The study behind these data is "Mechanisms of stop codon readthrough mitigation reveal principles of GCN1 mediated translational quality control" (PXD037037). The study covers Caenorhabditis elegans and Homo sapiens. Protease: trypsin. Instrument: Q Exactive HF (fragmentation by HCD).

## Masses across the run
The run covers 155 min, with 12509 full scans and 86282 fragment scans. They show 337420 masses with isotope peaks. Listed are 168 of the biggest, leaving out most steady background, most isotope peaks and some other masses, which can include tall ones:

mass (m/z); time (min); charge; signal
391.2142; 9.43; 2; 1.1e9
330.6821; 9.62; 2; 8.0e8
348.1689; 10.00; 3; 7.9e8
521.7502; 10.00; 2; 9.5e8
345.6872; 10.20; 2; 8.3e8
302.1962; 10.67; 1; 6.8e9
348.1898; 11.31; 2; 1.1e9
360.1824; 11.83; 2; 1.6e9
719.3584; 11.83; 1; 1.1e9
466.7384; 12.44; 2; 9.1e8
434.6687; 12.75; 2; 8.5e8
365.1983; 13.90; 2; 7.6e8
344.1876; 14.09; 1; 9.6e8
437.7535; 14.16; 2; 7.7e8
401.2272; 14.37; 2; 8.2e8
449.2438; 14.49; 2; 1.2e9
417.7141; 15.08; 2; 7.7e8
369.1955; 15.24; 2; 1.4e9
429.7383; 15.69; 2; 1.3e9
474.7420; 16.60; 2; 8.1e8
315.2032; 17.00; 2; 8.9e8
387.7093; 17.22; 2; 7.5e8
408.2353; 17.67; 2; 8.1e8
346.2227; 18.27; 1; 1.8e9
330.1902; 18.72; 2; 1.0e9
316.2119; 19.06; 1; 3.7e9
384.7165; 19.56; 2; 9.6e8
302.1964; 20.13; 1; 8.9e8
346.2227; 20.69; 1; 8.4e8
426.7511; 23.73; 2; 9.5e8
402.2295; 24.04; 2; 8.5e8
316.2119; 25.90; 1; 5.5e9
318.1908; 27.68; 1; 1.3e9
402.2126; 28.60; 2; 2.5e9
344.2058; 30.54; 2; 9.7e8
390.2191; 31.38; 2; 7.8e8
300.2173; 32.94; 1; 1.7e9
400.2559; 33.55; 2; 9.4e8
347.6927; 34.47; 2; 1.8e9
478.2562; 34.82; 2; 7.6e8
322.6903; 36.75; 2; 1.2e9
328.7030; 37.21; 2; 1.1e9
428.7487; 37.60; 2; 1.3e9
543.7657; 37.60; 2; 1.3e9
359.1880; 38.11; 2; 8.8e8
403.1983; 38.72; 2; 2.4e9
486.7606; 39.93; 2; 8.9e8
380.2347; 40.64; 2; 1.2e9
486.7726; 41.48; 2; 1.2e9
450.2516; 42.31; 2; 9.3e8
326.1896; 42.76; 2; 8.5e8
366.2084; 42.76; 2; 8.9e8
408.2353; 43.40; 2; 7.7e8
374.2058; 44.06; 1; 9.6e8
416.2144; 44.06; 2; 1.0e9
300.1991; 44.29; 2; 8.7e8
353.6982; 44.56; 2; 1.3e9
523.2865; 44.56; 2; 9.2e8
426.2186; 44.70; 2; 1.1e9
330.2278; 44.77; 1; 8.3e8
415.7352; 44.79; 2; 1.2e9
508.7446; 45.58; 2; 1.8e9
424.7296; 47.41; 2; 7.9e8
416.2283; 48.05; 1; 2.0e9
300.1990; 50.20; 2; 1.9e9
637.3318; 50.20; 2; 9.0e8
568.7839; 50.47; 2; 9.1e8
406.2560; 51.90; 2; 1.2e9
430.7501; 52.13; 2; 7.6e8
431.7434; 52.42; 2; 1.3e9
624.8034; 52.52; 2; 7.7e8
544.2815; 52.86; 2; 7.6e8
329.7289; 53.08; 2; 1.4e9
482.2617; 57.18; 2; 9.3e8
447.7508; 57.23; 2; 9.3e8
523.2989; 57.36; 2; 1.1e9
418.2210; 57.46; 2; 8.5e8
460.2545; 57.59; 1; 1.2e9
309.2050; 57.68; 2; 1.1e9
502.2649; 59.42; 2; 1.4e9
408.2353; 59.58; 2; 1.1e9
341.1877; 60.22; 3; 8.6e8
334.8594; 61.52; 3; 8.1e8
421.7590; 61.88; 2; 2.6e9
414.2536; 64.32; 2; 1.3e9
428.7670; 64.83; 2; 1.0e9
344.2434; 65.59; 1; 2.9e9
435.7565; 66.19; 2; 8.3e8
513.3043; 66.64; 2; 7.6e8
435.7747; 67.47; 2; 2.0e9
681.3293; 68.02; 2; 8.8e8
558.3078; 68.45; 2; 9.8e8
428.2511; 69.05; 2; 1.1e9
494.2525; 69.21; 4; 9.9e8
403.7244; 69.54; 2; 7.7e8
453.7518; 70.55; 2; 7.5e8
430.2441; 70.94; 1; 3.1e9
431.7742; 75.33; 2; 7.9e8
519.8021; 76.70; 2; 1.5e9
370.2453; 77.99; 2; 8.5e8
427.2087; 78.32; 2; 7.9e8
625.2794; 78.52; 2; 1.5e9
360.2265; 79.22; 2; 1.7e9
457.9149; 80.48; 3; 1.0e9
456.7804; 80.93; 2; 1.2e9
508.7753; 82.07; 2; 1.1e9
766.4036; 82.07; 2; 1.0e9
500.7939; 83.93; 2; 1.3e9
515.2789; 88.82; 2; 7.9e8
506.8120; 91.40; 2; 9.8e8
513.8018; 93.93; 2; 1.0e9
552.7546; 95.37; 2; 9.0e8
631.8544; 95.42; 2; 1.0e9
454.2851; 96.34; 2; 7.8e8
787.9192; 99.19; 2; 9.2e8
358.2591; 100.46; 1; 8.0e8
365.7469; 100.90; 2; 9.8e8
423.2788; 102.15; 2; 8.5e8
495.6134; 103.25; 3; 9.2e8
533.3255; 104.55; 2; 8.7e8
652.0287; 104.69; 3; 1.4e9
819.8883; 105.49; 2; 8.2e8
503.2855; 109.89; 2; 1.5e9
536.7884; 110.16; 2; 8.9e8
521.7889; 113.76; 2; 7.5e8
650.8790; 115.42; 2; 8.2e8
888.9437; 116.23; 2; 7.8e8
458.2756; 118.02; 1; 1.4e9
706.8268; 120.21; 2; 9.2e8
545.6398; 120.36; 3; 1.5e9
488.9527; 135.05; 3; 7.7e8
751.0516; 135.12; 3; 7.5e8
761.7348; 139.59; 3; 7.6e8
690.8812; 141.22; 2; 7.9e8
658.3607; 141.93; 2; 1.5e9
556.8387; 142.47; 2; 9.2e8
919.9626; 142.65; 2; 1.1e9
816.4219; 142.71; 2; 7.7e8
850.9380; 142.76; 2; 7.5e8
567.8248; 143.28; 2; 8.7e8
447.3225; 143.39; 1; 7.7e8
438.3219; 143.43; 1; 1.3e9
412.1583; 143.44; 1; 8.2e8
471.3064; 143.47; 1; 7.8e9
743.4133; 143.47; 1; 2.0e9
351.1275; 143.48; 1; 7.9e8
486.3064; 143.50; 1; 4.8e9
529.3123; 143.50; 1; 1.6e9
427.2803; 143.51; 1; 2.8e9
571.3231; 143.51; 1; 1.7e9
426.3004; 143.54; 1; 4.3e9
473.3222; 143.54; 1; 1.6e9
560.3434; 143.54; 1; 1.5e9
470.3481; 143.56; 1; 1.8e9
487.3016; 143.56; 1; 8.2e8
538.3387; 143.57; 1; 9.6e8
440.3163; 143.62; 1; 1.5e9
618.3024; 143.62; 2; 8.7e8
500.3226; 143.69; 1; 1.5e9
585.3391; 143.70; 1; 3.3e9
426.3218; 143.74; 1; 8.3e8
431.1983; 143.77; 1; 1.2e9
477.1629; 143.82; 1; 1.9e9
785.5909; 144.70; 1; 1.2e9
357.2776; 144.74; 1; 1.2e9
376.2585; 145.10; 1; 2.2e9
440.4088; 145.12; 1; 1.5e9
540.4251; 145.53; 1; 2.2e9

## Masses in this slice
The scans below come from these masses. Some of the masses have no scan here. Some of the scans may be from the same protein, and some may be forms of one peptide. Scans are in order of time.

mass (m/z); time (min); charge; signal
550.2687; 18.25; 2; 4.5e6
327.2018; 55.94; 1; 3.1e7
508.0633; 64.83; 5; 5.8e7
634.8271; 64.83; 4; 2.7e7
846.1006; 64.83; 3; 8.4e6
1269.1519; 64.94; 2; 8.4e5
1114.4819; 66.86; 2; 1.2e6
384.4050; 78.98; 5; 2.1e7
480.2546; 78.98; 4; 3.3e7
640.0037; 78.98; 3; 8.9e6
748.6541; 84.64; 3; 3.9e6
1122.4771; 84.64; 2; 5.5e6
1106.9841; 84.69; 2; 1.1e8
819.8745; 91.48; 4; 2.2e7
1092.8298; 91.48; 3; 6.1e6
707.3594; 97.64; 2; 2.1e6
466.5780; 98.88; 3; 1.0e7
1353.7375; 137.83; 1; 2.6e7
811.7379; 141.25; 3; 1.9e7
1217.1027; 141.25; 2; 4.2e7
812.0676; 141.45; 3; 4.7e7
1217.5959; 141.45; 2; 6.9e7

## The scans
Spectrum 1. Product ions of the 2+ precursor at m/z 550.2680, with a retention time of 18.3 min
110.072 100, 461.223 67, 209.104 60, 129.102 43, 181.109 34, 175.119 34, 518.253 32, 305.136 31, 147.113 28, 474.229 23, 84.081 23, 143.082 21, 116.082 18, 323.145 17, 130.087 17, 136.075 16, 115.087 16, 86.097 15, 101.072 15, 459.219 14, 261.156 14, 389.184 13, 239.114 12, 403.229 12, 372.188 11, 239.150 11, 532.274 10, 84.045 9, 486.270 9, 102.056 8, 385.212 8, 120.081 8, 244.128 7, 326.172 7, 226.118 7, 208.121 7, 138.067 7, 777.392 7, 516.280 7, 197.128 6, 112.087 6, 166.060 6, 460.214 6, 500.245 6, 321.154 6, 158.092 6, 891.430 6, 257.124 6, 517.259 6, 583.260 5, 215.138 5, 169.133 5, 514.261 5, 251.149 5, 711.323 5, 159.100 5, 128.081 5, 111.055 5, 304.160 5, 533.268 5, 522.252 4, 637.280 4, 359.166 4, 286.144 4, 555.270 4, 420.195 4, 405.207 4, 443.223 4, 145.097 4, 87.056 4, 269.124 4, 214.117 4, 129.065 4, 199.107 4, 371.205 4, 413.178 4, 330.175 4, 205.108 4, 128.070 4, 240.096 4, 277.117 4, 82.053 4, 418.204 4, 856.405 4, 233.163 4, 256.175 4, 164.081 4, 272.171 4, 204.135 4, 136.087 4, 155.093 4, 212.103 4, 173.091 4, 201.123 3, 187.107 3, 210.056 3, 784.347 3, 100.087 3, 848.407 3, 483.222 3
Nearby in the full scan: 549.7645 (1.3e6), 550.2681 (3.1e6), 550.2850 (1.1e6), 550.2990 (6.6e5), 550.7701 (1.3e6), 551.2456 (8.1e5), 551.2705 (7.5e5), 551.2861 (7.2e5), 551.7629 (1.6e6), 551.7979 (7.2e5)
Peak labels:
mz,ion
84.045,Imm-Q-NH3
84.081,Imm-K-NH3
87.056,Imm-N
101.072,Imm-Q
110.072,Imm-H
120.081,Imm-F
129.102,y1-H2O
130.087,y1-NH3
147.113,y1
181.109,a2
209.104,b2
244.128,y2-NH3
261.156,y2
305.136,b3-H2O
323.145,b3
371.205,y3-H2O
372.188,y3-NH3
389.184,internal P[Oxidation]FQ
420.195,b7 2+
500.245,y4-NH3
555.270,a5
583.260,b5
711.323,b6
777.392,y6
891.430,y7
Candidate: HANP[Oxidation]FQQNK
Match confidence: fair
From: Galectin (lec-6, Q9N384), if the peptide is right

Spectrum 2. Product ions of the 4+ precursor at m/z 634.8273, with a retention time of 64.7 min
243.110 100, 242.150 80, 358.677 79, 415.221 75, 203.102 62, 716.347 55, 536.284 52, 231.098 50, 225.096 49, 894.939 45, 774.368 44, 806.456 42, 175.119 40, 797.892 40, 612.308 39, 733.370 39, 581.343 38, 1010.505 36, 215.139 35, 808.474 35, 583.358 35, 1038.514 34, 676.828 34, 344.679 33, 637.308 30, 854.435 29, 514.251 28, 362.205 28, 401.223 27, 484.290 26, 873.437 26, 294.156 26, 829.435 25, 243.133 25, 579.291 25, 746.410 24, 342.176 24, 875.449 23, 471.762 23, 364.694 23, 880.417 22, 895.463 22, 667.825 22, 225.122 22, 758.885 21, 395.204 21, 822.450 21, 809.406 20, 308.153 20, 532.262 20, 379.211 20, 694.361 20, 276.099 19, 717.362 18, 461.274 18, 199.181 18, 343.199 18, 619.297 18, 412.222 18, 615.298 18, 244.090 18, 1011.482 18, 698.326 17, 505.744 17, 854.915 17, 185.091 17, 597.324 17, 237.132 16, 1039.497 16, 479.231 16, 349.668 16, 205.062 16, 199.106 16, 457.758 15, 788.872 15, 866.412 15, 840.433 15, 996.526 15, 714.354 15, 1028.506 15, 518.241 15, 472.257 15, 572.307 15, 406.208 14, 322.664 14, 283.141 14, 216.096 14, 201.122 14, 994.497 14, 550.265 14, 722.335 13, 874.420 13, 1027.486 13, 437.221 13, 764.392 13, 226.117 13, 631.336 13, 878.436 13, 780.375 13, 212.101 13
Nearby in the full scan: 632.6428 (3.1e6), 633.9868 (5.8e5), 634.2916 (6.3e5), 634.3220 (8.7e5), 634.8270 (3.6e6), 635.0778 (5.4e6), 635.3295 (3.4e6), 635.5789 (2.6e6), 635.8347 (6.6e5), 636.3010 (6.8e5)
Peak labels:
mz,ion
185.091,internal PS
199.106,b2
212.101,b4 2+
215.139,internal IE-CO
225.096,y2-H2O
225.122,internal IE-H2O
243.110,y2
243.133,internal IE
294.156,internal HGV
342.176,y3
349.668,b7-H2O 2+
358.677,b7 2+
395.204,internal VHSA
415.221,b8 2+
437.221,y8 2+
471.762,b9 2+
479.231,y4
505.744,y9 2+
532.262,y15 3+
536.284,b10 2+
579.291,b6
612.308,y12 2+
615.298,internal PSHGVH
619.297,y6-H2O
637.308,y6
667.825,y13-H2O 2+
676.828,y13 2+
716.347,b7
733.370,y14 2+
774.368,y7
797.892,y15 2+
829.435,b8
854.435,y16 2+
873.437,y8
1010.505,y9
Candidate: TPSHGVHLIEIEGGVHVHSAHVSH
Match confidence: firm
From: Galectin (lec-6, Q9N384)

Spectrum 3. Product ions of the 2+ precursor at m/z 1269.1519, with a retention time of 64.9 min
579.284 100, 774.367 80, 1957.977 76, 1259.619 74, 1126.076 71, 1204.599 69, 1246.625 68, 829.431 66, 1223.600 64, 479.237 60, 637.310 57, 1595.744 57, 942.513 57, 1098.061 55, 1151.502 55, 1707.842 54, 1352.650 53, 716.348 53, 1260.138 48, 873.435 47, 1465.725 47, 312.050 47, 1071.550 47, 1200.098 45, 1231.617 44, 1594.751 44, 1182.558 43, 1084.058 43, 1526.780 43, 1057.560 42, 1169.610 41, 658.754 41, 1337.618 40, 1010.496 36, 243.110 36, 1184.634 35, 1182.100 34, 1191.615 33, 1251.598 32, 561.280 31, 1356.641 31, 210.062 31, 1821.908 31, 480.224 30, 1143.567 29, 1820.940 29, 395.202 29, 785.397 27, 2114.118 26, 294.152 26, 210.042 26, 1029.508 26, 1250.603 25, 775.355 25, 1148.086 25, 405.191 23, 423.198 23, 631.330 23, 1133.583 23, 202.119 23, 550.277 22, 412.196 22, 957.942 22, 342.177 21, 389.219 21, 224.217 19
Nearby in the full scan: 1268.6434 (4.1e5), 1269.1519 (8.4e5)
Peak labels:
mz,ion
243.110,y2
342.177,y3
395.202,a4
405.191,b4-H2O
423.198,b4
479.237,y4
480.224,b5
550.277,y5
561.280,b6-H2O
579.284,b6
637.310,y6
716.348,b7
774.367,y7
829.431,b8
873.435,y8
942.513,b9
1010.496,y9
1057.560,y20 2+
1071.550,b10
1098.061,b21 2+
1126.076,y21 2+
1169.610,y22 2+
1182.100,b23-H2O 2+
1184.634,b11
1223.600,y12
1259.619,precursor-H2O 2+
1260.138,precursor-NH3 2+
1352.650,y13
1465.725,y14
1526.780,b15
1594.751,y15
1595.744,y15 isotope
1707.842,y16
1820.940,y17
1957.977,y18
2114.118,y20
Candidate: TPSHGVHLIEIEGGVHVHSAHVSH via the M+1 peak
Match confidence: firm
From: Galectin (lec-6, Q9N384)

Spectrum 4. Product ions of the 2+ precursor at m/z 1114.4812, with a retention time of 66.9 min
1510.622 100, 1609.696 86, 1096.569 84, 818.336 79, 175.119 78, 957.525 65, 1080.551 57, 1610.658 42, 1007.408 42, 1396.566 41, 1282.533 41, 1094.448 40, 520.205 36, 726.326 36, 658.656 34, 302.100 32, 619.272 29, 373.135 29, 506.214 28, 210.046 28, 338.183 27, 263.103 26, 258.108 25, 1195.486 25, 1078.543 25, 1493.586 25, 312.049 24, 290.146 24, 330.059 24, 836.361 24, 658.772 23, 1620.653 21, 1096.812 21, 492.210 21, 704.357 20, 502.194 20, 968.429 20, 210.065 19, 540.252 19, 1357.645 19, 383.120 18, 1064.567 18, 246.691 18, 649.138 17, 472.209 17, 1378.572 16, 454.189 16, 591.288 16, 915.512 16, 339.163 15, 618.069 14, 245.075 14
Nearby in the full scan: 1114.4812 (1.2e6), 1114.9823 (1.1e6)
Peak labels:
mz,ion
175.119,y1
245.075,internal DE
258.108,internal EGA
263.103,b2
290.146,y2
302.100,internal DEG
373.135,internal DEGA
492.210,a5
502.194,b5-H2O
506.214,y4
520.205,b5
619.272,b6
818.336,y6-H2O
836.361,y6
1007.408,y9
1094.448,y10
1195.486,y11
1282.533,y12
1378.572,y13-H2O
1396.566,y13
1493.586,y14-NH3
1510.622,y14
1609.696,y15
Candidate: FDEGAVVNNSTSGGGW[Oxidation]QSEDR
Match confidence: fair
From: Galectin (lec-6, Q9N384), if the peptide is right

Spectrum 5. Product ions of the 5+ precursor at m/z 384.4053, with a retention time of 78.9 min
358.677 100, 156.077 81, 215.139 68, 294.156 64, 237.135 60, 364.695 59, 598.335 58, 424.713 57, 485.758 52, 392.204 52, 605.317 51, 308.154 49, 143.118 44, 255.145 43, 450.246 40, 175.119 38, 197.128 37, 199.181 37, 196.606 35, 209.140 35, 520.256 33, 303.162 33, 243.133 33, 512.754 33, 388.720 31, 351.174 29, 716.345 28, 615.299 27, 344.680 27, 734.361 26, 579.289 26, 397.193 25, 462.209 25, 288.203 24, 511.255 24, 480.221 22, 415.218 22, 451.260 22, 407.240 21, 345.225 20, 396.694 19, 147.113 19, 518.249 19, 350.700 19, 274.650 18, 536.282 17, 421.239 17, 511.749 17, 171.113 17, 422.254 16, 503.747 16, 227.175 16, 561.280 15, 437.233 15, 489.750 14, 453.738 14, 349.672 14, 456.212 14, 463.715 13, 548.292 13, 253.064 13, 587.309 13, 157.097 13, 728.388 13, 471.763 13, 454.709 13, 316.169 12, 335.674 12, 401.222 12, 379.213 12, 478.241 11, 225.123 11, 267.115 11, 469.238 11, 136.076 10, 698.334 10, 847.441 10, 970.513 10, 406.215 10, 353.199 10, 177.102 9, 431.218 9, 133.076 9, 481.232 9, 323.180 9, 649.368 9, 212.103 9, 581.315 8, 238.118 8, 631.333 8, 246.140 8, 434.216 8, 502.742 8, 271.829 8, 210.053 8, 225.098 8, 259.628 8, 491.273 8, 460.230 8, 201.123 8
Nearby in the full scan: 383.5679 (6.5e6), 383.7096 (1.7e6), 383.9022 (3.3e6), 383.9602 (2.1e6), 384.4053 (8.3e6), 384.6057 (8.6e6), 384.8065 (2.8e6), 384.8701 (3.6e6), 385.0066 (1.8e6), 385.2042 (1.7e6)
Against scan 2, this peptide measures about 618.29 Da lighter. The peaks in common include that scan's b4 2+, b6, b7, b7 2+, b8 2+, b9 2+ and b10 2+. Shifted by that mass, divided by the ion's charge: scan 2's y7 to 156.077 (y1 here), y8 to 255.145 (y2 here), y9 2+ to 196.606 (y3 2+ here), y12 2+ to 303.162 (y6 2+ here).
Peak labels:
mz,ion
156.077,y1
171.113,a2
196.606,y3 2+
212.103,b4 2+
237.135,y2-H2O
246.140,y4 2+
255.145,y2
274.650,y5 2+
294.156,internal HGV
303.162,y6 2+
349.672,b7-H2O 2+
358.677,b7 2+
392.204,y3
406.215,b8-H2O 2+
407.240,internal GVHL
415.218,b8 2+
431.218,internal HGVH
462.209,b5-H2O
471.763,b9 2+
478.241,internal PSHGV
480.221,b5
491.273,y4
536.282,b10 2+
548.292,y5
561.280,b6-H2O
579.289,b6
605.317,y6
615.299,internal PSHGVH
698.334,b7-H2O
716.345,b7
734.361,y7
847.441,y8
Candidate: TPSHGVHLIEIEGGVHVH
Match confidence: firm
From: Galectin (lec-6, Q9N384)

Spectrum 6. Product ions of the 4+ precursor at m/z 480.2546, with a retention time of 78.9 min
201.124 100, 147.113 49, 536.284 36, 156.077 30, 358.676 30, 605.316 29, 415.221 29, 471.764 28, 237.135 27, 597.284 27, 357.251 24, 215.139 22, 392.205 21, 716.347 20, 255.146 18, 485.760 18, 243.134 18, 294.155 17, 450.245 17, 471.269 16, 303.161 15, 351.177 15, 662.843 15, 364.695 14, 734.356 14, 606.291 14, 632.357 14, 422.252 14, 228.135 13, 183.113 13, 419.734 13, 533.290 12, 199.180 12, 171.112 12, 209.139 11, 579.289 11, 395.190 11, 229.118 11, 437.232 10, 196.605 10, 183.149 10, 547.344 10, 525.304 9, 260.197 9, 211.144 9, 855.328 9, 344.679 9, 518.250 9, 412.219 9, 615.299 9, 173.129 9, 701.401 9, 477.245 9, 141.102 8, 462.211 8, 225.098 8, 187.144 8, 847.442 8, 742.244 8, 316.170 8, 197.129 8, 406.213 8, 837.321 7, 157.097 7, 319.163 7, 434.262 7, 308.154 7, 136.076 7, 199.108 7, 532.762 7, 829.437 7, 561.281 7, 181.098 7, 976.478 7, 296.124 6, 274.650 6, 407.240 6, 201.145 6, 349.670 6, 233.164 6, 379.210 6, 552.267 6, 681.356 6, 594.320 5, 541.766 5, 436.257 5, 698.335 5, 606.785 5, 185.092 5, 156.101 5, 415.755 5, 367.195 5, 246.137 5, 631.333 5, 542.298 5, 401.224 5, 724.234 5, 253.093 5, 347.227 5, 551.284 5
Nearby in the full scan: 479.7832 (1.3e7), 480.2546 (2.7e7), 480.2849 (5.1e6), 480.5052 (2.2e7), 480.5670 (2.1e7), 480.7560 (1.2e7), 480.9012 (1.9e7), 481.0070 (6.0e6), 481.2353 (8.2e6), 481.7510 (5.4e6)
Same neutral mass as scan 5, in a different charge state and at about the same time. The peaks in common include scan 5's y3, y3 2+, y4 2+, y5 2+, y6, y6 2+, y7 and y8.
Peak labels:
mz,ion
156.077,y1
171.112,a2
181.098,b2-H2O
196.605,y3 2+
199.108,b2
237.135,y2-H2O
246.137,y4 2+
255.146,y2
274.650,y5 2+
294.155,internal HGV
303.161,y6 2+
349.670,b7-H2O 2+
351.177,internal GGVH
358.676,b7 2+
392.205,y3
406.213,b8-H2O 2+
407.240,internal GVHL
415.221,b8 2+
462.211,b5-H2O
471.764,b9 2+
536.284,b10 2+
561.281,b6-H2O
579.289,b6
605.316,y6
615.299,internal PSHGVH
698.335,b7-H2O
716.347,b7
734.356,y7
829.437,b8
847.442,y8
976.478,y9
Candidate: TPSHGVHLIEIEGGVHVH
Match confidence: firm
From: Galectin (lec-6, Q9N384)

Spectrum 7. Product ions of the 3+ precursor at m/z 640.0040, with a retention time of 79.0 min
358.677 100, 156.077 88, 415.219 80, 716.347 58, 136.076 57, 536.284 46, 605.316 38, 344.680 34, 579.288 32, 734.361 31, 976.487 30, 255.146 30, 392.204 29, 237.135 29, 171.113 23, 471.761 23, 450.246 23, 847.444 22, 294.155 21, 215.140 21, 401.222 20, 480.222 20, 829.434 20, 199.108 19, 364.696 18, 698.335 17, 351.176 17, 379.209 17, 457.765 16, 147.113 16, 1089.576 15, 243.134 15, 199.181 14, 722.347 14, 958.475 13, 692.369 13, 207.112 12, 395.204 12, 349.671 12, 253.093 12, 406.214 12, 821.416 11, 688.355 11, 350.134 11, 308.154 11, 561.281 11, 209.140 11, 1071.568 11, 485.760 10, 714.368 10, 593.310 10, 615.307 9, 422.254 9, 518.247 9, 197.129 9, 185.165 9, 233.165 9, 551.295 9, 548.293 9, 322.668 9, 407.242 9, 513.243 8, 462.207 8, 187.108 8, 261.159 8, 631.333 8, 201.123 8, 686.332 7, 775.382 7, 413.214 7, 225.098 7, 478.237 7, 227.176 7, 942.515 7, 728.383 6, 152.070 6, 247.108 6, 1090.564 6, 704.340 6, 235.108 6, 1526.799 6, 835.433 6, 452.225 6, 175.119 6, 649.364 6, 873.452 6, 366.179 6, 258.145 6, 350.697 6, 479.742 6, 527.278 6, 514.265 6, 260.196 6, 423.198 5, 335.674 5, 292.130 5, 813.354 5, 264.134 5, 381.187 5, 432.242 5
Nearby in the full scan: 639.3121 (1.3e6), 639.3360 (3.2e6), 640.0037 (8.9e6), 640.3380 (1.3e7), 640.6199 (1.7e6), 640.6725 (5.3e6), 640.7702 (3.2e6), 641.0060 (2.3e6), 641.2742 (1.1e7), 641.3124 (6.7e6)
The same neutral mass as scan 5, at another charge and at about the same time. Shared peaks include that scan's b10 2+, y1, y2, y3, y5, y6, y7 and y8.
Peak labels:
mz,ion
156.077,y1
171.113,a2
199.108,b2
199.181,internal LI-CO
215.140,internal IE-CO
225.098,internal SH
227.176,internal LI
237.135,y2-H2O
243.134,internal IE
255.146,y2
258.145,a3
294.155,internal HGV
349.671,b7-H2O 2+
351.176,internal GGVH
358.677,b7 2+
381.187,internal SHGV
392.204,y3
395.204,a4
406.214,b8-H2O 2+
407.242,internal GVHL
415.219,b8 2+
423.198,b4
452.225,a5
462.207,b5-H2O
471.761,b9 2+
479.742,y9-H2O 2+
480.222,b5
527.278,b10-H2O 2+
536.284,b10 2+
548.293,y5
551.295,a6
561.281,b6-H2O
579.288,b6
605.316,y6
688.355,a7
698.335,b7-H2O
714.368,b14 2+
716.347,b7
734.361,y7
829.434,b8
847.444,y8
942.515,b9
958.475,y9-H2O
976.487,y9
1071.568,b10
1089.576,y10
1526.799,b15
Candidate: TPSHGVHLIEIEGGVHVH
Match confidence: firm
From: Galectin (lec-6, Q9N384)

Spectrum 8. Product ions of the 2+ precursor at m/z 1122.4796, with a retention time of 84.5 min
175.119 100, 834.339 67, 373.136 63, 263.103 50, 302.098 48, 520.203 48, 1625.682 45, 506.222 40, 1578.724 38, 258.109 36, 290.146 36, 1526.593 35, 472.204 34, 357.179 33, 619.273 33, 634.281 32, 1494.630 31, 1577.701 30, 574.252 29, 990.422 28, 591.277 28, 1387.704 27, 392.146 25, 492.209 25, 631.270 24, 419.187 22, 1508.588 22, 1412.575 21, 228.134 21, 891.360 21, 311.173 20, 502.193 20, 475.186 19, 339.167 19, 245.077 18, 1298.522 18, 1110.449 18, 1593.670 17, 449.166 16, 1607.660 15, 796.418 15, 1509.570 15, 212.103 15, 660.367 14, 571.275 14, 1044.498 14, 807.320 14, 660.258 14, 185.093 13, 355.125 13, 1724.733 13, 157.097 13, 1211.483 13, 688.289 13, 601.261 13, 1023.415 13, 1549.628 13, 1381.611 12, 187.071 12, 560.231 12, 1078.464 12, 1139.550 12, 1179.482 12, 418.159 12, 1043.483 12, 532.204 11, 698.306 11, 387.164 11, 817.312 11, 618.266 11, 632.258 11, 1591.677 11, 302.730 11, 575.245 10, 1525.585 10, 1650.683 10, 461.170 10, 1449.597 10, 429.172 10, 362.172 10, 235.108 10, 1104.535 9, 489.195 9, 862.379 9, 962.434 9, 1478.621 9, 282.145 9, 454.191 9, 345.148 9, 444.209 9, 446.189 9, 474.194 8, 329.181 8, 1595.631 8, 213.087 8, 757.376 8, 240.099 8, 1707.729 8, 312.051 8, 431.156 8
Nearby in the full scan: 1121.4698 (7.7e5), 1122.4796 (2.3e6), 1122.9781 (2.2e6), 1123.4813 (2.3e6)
Peak labels:
mz,ion
175.119,y1
187.071,internal EG
228.134,internal GAV
235.108,a2
240.099,internal EGA-H2O
245.077,internal DE
258.109,internal EGA
263.103,b2
290.146,y2
302.098,internal DEG
357.179,internal EGAV
373.136,internal DEGA
392.146,b3
419.187,y3
431.156,b4-H2O
449.166,b4
489.195,y4-NH3
492.209,a5
502.193,b5-H2O
506.222,y4
520.203,b5
591.277,a6
601.261,b6-H2O
619.273,b6
634.281,y5
834.339,y6-H2O
891.360,y7-H2O
1023.415,y9
1110.449,y10
1211.483,y11
1298.522,y12
1412.575,y13
1508.588,y14-H2O
1509.570,y14-NH3
1526.593,y14
1593.670,b16-NH3
1607.660,y15-H2O
1625.682,y15
1707.729,y16-NH3
1724.733,y16
Candidate: FDEGAVVNNSTSGGGW[Dioxidation]QSEDR
Match confidence: good
From: Galectin (lec-6, Q9N384)

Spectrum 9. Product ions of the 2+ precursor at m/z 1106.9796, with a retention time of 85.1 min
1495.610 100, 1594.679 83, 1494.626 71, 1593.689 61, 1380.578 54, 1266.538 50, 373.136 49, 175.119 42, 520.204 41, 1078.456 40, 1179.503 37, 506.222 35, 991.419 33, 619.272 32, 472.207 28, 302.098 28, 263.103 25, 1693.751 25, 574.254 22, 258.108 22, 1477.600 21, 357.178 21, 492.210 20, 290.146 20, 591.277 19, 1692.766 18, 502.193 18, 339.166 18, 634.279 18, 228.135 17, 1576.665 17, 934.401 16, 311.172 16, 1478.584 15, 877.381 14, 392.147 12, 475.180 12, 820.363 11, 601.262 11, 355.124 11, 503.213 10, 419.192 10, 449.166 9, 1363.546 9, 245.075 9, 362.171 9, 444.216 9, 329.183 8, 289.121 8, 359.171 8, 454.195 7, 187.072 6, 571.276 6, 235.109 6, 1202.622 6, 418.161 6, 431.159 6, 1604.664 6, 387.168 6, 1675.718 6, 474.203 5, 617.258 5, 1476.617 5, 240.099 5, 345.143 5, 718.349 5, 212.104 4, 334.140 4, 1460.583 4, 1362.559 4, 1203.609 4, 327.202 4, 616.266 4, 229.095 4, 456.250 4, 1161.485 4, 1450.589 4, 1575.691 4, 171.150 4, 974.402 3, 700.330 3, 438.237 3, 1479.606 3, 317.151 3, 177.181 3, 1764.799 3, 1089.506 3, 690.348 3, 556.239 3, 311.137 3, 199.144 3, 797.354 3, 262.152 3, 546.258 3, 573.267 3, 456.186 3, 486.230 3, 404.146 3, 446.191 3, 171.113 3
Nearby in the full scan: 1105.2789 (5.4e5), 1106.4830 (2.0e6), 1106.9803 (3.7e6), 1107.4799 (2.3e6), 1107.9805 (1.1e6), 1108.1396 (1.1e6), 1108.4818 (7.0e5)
Peak labels:
mz,ion
171.113,internal AV
171.150,internal VV-CO
175.119,y1
187.072,internal EG
199.144,internal VV
228.135,internal GAV
229.095,internal NN
235.109,a2
240.099,internal EGA-H2O
245.075,internal DE
258.108,internal EGA
263.103,b2
290.146,y2
302.098,internal DEG
327.202,internal GAVV
345.143,internal QSE
357.178,internal EGAV
373.136,internal DEGA
392.147,b3
419.192,y3
431.159,b4-H2O
449.166,b4
492.210,a5
502.193,b5-H2O
506.222,y4
520.204,b5
591.277,a6
601.262,b6-H2O
616.266,y5-H2O
617.258,y5-NH3
619.272,b6
634.279,y5
700.330,b7-H2O
797.354,y15 2+
820.363,y6
877.381,y7
934.401,y8
974.402,y9-NH3
991.419,y9
1078.456,y10
1161.485,y11-H2O
1179.503,y11
1266.538,y12
1362.559,y13-H2O
1363.546,y13-NH3
1380.578,y13
1476.617,y14-H2O
1477.600,y14-NH3
1494.626,y14
1575.691,y15-H2O
1576.665,y15-NH3
1593.689,y15
1594.679,y15 isotope
1675.718,y16-NH3
1692.766,y16
Candidate: FDEGAVVNNSTSGGGWQSEDR via the M+1 peak
Match confidence: good
From: Galectin (lec-6, Q9N384)

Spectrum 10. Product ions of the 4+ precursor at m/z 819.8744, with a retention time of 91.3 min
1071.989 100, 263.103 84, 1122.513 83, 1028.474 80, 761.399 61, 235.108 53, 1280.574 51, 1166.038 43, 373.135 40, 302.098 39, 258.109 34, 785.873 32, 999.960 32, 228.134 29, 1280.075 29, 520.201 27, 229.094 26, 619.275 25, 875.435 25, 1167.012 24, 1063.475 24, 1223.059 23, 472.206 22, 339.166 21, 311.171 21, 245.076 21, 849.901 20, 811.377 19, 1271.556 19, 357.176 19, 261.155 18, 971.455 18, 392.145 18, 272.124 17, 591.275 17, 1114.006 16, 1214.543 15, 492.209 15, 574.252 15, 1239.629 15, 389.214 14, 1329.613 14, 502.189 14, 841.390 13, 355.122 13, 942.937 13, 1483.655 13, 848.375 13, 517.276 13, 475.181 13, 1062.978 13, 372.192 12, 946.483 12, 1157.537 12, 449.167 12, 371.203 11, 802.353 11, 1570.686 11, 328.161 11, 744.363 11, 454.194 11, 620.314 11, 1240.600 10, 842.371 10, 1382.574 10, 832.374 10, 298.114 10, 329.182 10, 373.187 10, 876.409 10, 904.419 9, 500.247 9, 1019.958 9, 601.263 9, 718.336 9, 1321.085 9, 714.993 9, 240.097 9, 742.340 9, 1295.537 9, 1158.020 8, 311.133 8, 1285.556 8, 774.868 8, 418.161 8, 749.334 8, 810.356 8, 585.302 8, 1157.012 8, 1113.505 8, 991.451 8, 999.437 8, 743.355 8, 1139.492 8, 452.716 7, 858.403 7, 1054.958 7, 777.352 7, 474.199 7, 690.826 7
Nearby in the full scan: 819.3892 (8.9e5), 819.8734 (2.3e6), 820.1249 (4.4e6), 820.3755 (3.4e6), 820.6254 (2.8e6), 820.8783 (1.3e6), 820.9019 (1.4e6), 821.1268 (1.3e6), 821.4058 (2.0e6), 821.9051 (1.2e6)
Against scan 8, the neutral mass is about 1032.52 Da heavier. The peaks in common include that scan's b2, b3, b4, b5 and b6.
Peak labels:
mz,ion
228.134,internal GAV
229.094,internal NN
235.108,a2
240.097,internal EGA-H2O
245.076,internal DE
258.109,internal EGA
261.155,y2
263.103,b2
302.098,internal DEG
328.161,internal VNN
357.176,internal EGAV
371.203,y3-H2O
372.192,y3-NH3
373.135,internal DEGA
373.187,internal PFQ
389.214,y3
392.145,b3
449.167,b4
492.209,a5
500.247,y4-NH3
502.189,b5-H2O
517.276,y4
520.201,b5
591.275,a6
601.263,b6-H2O
619.275,b6
620.314,y10 2+
714.993,y19 3+
718.336,b7
744.363,y6-NH3
761.399,y6
777.352,y13-NH3 2+
785.873,y13 2+
832.374,b8
841.390,y14-NH3 2+
849.901,y14 2+
858.403,y7-NH3
875.435,y7
942.937,y15 2+
946.483,y8
971.455,y16 2+
991.451,y17-NH3 2+
999.960,y17 2+
1019.958,y18-NH3 2+
1028.474,y18 2+
1062.978,y19-H2O 2+
1063.475,y19-NH3 2+
1071.989,y19 2+
1113.505,y20-H2O 2+
1114.006,y20-NH3 2+
1122.513,y20 2+
1157.012,b22-H2O 2+
1157.537,y21-NH3 2+
1166.038,y21 2+
1214.543,y22-NH3 2+
1223.059,y22 2+
1239.629,y10
1271.556,y23-NH3 2+
1280.075,y23 2+
1280.574,y23 2+ isotope
1321.085,y24-NH3 2+
1329.613,y24 2+
Candidate: FDEGAVVNNSTSGGGWQSEDRHANPFQQNK
Match confidence: firm
From: Galectin (lec-6, Q9N384)

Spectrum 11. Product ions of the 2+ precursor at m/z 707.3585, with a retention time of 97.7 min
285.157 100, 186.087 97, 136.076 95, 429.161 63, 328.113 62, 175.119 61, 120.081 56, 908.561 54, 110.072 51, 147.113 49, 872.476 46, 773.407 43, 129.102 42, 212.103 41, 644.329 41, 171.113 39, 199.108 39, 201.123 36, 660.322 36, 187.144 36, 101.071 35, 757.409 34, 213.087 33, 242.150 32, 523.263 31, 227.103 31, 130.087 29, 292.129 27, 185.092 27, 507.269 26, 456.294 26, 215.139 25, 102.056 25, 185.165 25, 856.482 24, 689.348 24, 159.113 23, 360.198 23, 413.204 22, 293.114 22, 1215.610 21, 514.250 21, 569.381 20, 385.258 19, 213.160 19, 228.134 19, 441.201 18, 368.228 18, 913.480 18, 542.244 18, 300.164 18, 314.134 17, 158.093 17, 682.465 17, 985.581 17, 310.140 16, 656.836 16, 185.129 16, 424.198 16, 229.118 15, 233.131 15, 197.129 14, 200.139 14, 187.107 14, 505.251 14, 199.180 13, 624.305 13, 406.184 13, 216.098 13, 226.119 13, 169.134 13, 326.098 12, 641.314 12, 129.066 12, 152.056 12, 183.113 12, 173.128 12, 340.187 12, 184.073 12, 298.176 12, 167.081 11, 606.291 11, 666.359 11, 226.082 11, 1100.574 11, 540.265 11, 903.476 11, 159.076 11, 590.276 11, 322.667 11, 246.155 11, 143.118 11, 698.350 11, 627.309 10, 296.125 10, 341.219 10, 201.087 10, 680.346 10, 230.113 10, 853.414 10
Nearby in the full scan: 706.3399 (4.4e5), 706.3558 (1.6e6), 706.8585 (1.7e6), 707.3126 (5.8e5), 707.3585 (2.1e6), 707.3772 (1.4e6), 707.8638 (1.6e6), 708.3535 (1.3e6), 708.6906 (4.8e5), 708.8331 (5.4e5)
Peak labels:
mz,ion
110.072,Imm-H
120.081,Imm-F
158.093,y1-NH3
171.113,a2
175.119,y1
199.108,b2
246.155,y2
296.125,b3-H2O
314.134,b3
328.113,internal PDD
360.198,y3
429.161,b4
441.201,internal PDDI
507.269,y4
514.250,a5
540.265,internal PDDIV
542.244,b5
641.314,b6
656.836,y11 2+
660.322,y5
698.350,precursor-H2O 2+
773.407,y6
872.476,y7
1100.574,y9
1215.610,y10
Candidate: TPDDIVLH[Oxidation]FNAR
Match confidence: fair
From: Galectin (lec-6, Q9N384), if the peptide is right

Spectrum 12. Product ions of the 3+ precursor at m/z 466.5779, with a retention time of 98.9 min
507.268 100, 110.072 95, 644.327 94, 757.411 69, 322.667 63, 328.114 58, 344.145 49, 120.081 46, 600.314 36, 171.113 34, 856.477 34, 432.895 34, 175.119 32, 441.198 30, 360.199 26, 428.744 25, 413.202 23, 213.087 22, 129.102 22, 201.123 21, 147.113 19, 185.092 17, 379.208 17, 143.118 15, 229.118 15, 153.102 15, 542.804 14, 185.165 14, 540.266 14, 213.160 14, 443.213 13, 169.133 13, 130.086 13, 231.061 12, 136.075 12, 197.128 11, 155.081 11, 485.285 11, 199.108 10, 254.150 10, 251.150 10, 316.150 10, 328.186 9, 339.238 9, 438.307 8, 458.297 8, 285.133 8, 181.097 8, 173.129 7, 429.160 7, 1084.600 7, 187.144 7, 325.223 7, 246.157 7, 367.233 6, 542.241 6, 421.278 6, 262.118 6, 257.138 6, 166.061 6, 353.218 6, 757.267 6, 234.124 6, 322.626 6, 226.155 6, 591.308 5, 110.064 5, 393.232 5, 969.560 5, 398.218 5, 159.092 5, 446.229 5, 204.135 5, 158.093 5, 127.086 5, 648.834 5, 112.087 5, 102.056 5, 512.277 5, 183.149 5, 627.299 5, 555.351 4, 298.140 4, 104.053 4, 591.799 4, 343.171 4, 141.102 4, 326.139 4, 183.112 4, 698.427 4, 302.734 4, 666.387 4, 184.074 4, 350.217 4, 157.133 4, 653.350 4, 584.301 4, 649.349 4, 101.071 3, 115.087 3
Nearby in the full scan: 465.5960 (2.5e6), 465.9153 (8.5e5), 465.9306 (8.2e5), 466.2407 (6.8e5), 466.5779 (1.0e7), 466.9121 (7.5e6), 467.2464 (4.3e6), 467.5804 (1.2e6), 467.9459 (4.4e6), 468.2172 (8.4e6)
Peak labels:
mz,ion
110.072,Imm-H
112.087,Imm-R-NH3
120.081,Imm-F
158.093,y1-NH3
171.113,a2
175.119,y1
181.097,b2-H2O
185.092,internal PD-CO
185.165,internal IV-CO
199.108,b2
201.123,internal DI-CO
213.087,internal PD
213.160,internal IV
229.118,internal DI
231.061,internal DD
234.124,internal FN-CO
246.157,y2
251.150,internal LH
257.138,internal HF-CO
262.118,internal FN
285.133,internal HF
322.667,y5 2+
328.114,internal PDD
328.186,internal DIV
343.171,y3-NH3
344.145,internal DDI
350.217,internal VLH
360.199,y3
379.208,y6 2+
398.218,internal LHF
428.744,y7 2+
429.160,b4
432.895,y11 3+
441.198,internal PDDI
443.213,internal DDIV
446.229,b8 2+
485.285,y8 2+
507.268,y4
540.266,internal PDDIV
542.241,b5
542.804,y9 2+
591.308,y10-H2O 2+
591.799,y10-NH3 2+
600.314,y10 2+
627.299,y5-NH3
644.327,y5
648.834,y11 2+
653.350,internal PDDIVL
757.411,y6
856.477,y7
969.560,y8
1084.600,y9
Candidate: TPDDIVLHFNAR
Match confidence: firm
From: Galectin (lec-6, Q9N384)

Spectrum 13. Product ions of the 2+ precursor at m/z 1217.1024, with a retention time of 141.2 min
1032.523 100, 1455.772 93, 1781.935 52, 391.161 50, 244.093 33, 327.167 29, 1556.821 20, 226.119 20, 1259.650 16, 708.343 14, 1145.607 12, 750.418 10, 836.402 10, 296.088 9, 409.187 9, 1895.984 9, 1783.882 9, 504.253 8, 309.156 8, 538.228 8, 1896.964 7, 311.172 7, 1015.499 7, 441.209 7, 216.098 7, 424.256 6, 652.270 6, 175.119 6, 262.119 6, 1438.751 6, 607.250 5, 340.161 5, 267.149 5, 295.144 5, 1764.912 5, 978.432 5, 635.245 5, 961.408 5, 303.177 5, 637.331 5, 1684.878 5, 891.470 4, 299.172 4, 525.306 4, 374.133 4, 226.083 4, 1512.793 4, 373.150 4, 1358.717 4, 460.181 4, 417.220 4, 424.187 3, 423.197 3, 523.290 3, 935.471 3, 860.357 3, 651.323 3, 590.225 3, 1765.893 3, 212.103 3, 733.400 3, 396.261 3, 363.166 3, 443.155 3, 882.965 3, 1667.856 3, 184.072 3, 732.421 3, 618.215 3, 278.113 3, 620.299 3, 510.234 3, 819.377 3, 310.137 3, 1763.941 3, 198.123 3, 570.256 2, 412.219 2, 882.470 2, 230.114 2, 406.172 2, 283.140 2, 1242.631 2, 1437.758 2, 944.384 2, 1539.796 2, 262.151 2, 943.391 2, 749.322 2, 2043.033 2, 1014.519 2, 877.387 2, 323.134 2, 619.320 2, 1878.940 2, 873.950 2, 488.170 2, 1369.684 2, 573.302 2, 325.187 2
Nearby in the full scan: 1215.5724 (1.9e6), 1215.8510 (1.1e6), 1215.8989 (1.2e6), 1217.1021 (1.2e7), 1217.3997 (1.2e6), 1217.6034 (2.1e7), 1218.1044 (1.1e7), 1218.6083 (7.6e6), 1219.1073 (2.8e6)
Peak labels:
mz,ion
175.119,y1
198.123,internal PQ-CO
212.103,internal NP
216.098,a2
226.083,b2-H2O
226.119,internal PQ
230.114,internal QT
244.093,b2
262.119,internal FN
267.149,internal FF-CO
295.144,internal FF
303.177,y3
309.156,internal PQT-H2O
311.172,internal PVN
325.187,internal NIP
327.167,internal PQT
340.161,internal NPQ
363.166,a3
373.150,b3-H2O
374.133,b3-NH3
391.161,b3
406.172,internal GFSN
409.187,internal FFN
412.219,internal TPVN
417.220,y4
424.187,internal EFF
424.256,internal PVNI
441.209,internal NPQT
504.253,y5
510.234,a4
523.290,internal PQTPV
538.228,b4
573.302,y11 2+
635.245,b5-NH3
637.331,internal PQTPVN
651.323,y6
652.270,b5
708.343,y7
749.322,b6
819.377,y8-NH3
836.402,y8
860.357,b7-NH3
877.387,b7
882.470,y17-H2O 2+
882.965,y17-H2O 2+ isotope
891.470,y17 2+
935.471,y9
961.408,b8-NH3
978.432,b8
1014.519,y10-H2O
1015.499,y10-NH3
1032.523,y10
1145.607,y11
1242.631,y12-NH3
1259.650,y12
1358.717,y13
1437.758,y14-H2O
1438.751,y14-NH3
1455.772,y14
1539.796,y15-NH3
1556.821,y15
1667.856,y16-NH3
1684.878,y16
1764.912,y17-NH3
1781.935,y17
1878.940,y18-NH3
1895.984,y18
2043.033,y19
Candidate: NEFFNPQTPVNIPVQGFSNGAR
Match confidence: firm
From: Galectin (lec-6, Q9N384)

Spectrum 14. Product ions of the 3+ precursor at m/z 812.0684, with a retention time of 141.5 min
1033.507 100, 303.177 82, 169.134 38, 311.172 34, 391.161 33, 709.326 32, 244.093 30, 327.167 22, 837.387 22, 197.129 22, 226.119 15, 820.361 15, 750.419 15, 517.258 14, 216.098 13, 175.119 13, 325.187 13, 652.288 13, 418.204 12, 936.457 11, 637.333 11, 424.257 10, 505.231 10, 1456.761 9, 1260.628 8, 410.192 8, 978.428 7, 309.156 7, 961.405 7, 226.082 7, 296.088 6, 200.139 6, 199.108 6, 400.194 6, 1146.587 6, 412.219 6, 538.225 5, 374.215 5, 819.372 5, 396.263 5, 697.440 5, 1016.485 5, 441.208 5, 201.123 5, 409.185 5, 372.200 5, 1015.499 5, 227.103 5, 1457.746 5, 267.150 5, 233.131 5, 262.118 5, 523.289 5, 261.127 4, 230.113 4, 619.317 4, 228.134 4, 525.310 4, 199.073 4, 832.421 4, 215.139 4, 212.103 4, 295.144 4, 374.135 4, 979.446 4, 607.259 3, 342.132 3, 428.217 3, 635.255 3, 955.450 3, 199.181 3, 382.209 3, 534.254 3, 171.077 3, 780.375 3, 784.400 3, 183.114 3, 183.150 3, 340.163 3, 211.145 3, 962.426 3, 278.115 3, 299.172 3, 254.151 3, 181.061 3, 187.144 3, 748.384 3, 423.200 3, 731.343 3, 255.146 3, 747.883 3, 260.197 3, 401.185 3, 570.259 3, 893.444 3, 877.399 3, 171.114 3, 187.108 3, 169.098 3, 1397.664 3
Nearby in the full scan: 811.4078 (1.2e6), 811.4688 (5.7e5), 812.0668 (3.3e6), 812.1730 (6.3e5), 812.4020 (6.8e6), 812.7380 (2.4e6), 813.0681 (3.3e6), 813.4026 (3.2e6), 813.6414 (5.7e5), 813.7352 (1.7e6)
Compared with scan 13, this peptide measures about 0.99 Da heavier. Shared peaks include that scan's b2, b3, b4, b7, b8, y1 and y3. Moved by the same mass: that scan's y4 to 418.204, y7 to 709.326, y8 to 837.387, y9 to 936.457, y10 to 1033.507.
Peak labels:
mz,ion
169.134,internal PV-CO
171.114,internal TP-CO
175.119,y1
183.150,internal IP-CO
197.129,internal PV
199.108,internal TP
200.139,internal NI-CO
211.145,internal IP
212.103,internal NP
216.098,a2
226.082,b2-H2O
226.119,internal PQ
228.134,internal NI
230.113,internal QT
244.093,b2
262.118,internal FN
267.150,internal FF-CO
295.144,internal FF
303.177,y3
309.156,internal PQT-H2O
311.172,internal PVN
325.187,internal NIP
327.167,internal PQT
340.163,internal NPQ
374.135,b3-NH3
382.209,internal PVQG
391.161,b3
400.194,y4-H2O
401.185,y4-NH3
409.185,internal FFN
410.192,y8-H2O 2+
412.219,internal TPVN
418.204,y4
424.257,internal PVNI
441.208,internal NPQT
505.231,y5
517.258,y10 2+
523.289,internal PQTPV
538.225,b4
635.255,b5-NH3
637.333,internal PQTPVN
709.326,y7
819.372,y8-H2O
820.361,y8-NH3
837.387,y8
877.399,b7
936.457,y9
961.405,b8-NH3
978.428,b8
1015.499,y10-H2O
1016.485,y10-NH3
1033.507,y10
1146.587,y11
1260.628,y12
1456.761,y14
Candidate: NEFFNPQTPVNIPVQGFSN[Deamidated]GAR
Match confidence: firm
From: Galectin (lec-6, Q9N384)

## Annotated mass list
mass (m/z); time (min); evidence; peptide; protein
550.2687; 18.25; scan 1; HANP[Oxidation]FQQNK (uncertain); lec-6, if the peptide is right
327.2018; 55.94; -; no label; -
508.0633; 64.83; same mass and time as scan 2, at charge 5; TPSHGVHLIEIEGGVHVHSAHVSH; lec-6
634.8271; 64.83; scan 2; TPSHGVHLIEIEGGVHVHSAHVSH; lec-6
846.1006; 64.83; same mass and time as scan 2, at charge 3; TPSHGVHLIEIEGGVHVHSAHVSH; lec-6
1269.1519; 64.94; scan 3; TPSHGVHLIEIEGGVHVHSAHVSH via the M+1 peak; lec-6
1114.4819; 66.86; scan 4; FDEGAVVNNSTSGGGW[Oxidation]QSEDR (uncertain); lec-6, if the peptide is right
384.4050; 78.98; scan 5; TPSHGVHLIEIEGGVHVH; lec-6
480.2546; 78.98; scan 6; TPSHGVHLIEIEGGVHVH; lec-6
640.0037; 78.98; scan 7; TPSHGVHLIEIEGGVHVH; lec-6
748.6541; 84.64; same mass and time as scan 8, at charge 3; FDEGAVVNNSTSGGGW[Dioxidation]QSEDR; lec-6
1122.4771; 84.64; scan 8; FDEGAVVNNSTSGGGW[Dioxidation]QSEDR; lec-6
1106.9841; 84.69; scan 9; FDEGAVVNNSTSGGGWQSEDR via the M+1 peak; lec-6
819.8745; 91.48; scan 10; FDEGAVVNNSTSGGGWQSEDRHANPFQQNK; lec-6
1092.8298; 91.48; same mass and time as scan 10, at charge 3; FDEGAVVNNSTSGGGWQSEDRHANPFQQNK; lec-6
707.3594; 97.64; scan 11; TPDDIVLH[Oxidation]FNAR (uncertain); lec-6, if the peptide is right
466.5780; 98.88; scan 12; TPDDIVLHFNAR; lec-6
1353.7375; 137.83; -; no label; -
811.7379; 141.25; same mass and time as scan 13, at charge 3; NEFFNPQTPVNIPVQGFSNGAR; lec-6
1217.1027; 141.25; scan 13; NEFFNPQTPVNIPVQGFSNGAR; lec-6
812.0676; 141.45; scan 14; NEFFNPQTPVNIPVQGFSN[Deamidated]GAR; lec-6
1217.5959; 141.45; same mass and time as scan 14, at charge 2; NEFFNPQTPVNIPVQGFSN[Deamidated]GAR; lec-6

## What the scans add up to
- Scans 2, 3, 5, 6, 7, 8, 9, 10, 12, 13 and 14: 6 peptides of Galectin (lec-6, Q9N384). These scans cover residues 12-33, 53-94 and 123-146 of its 146 residues. Scans 1, 4 and 11 may belong here too.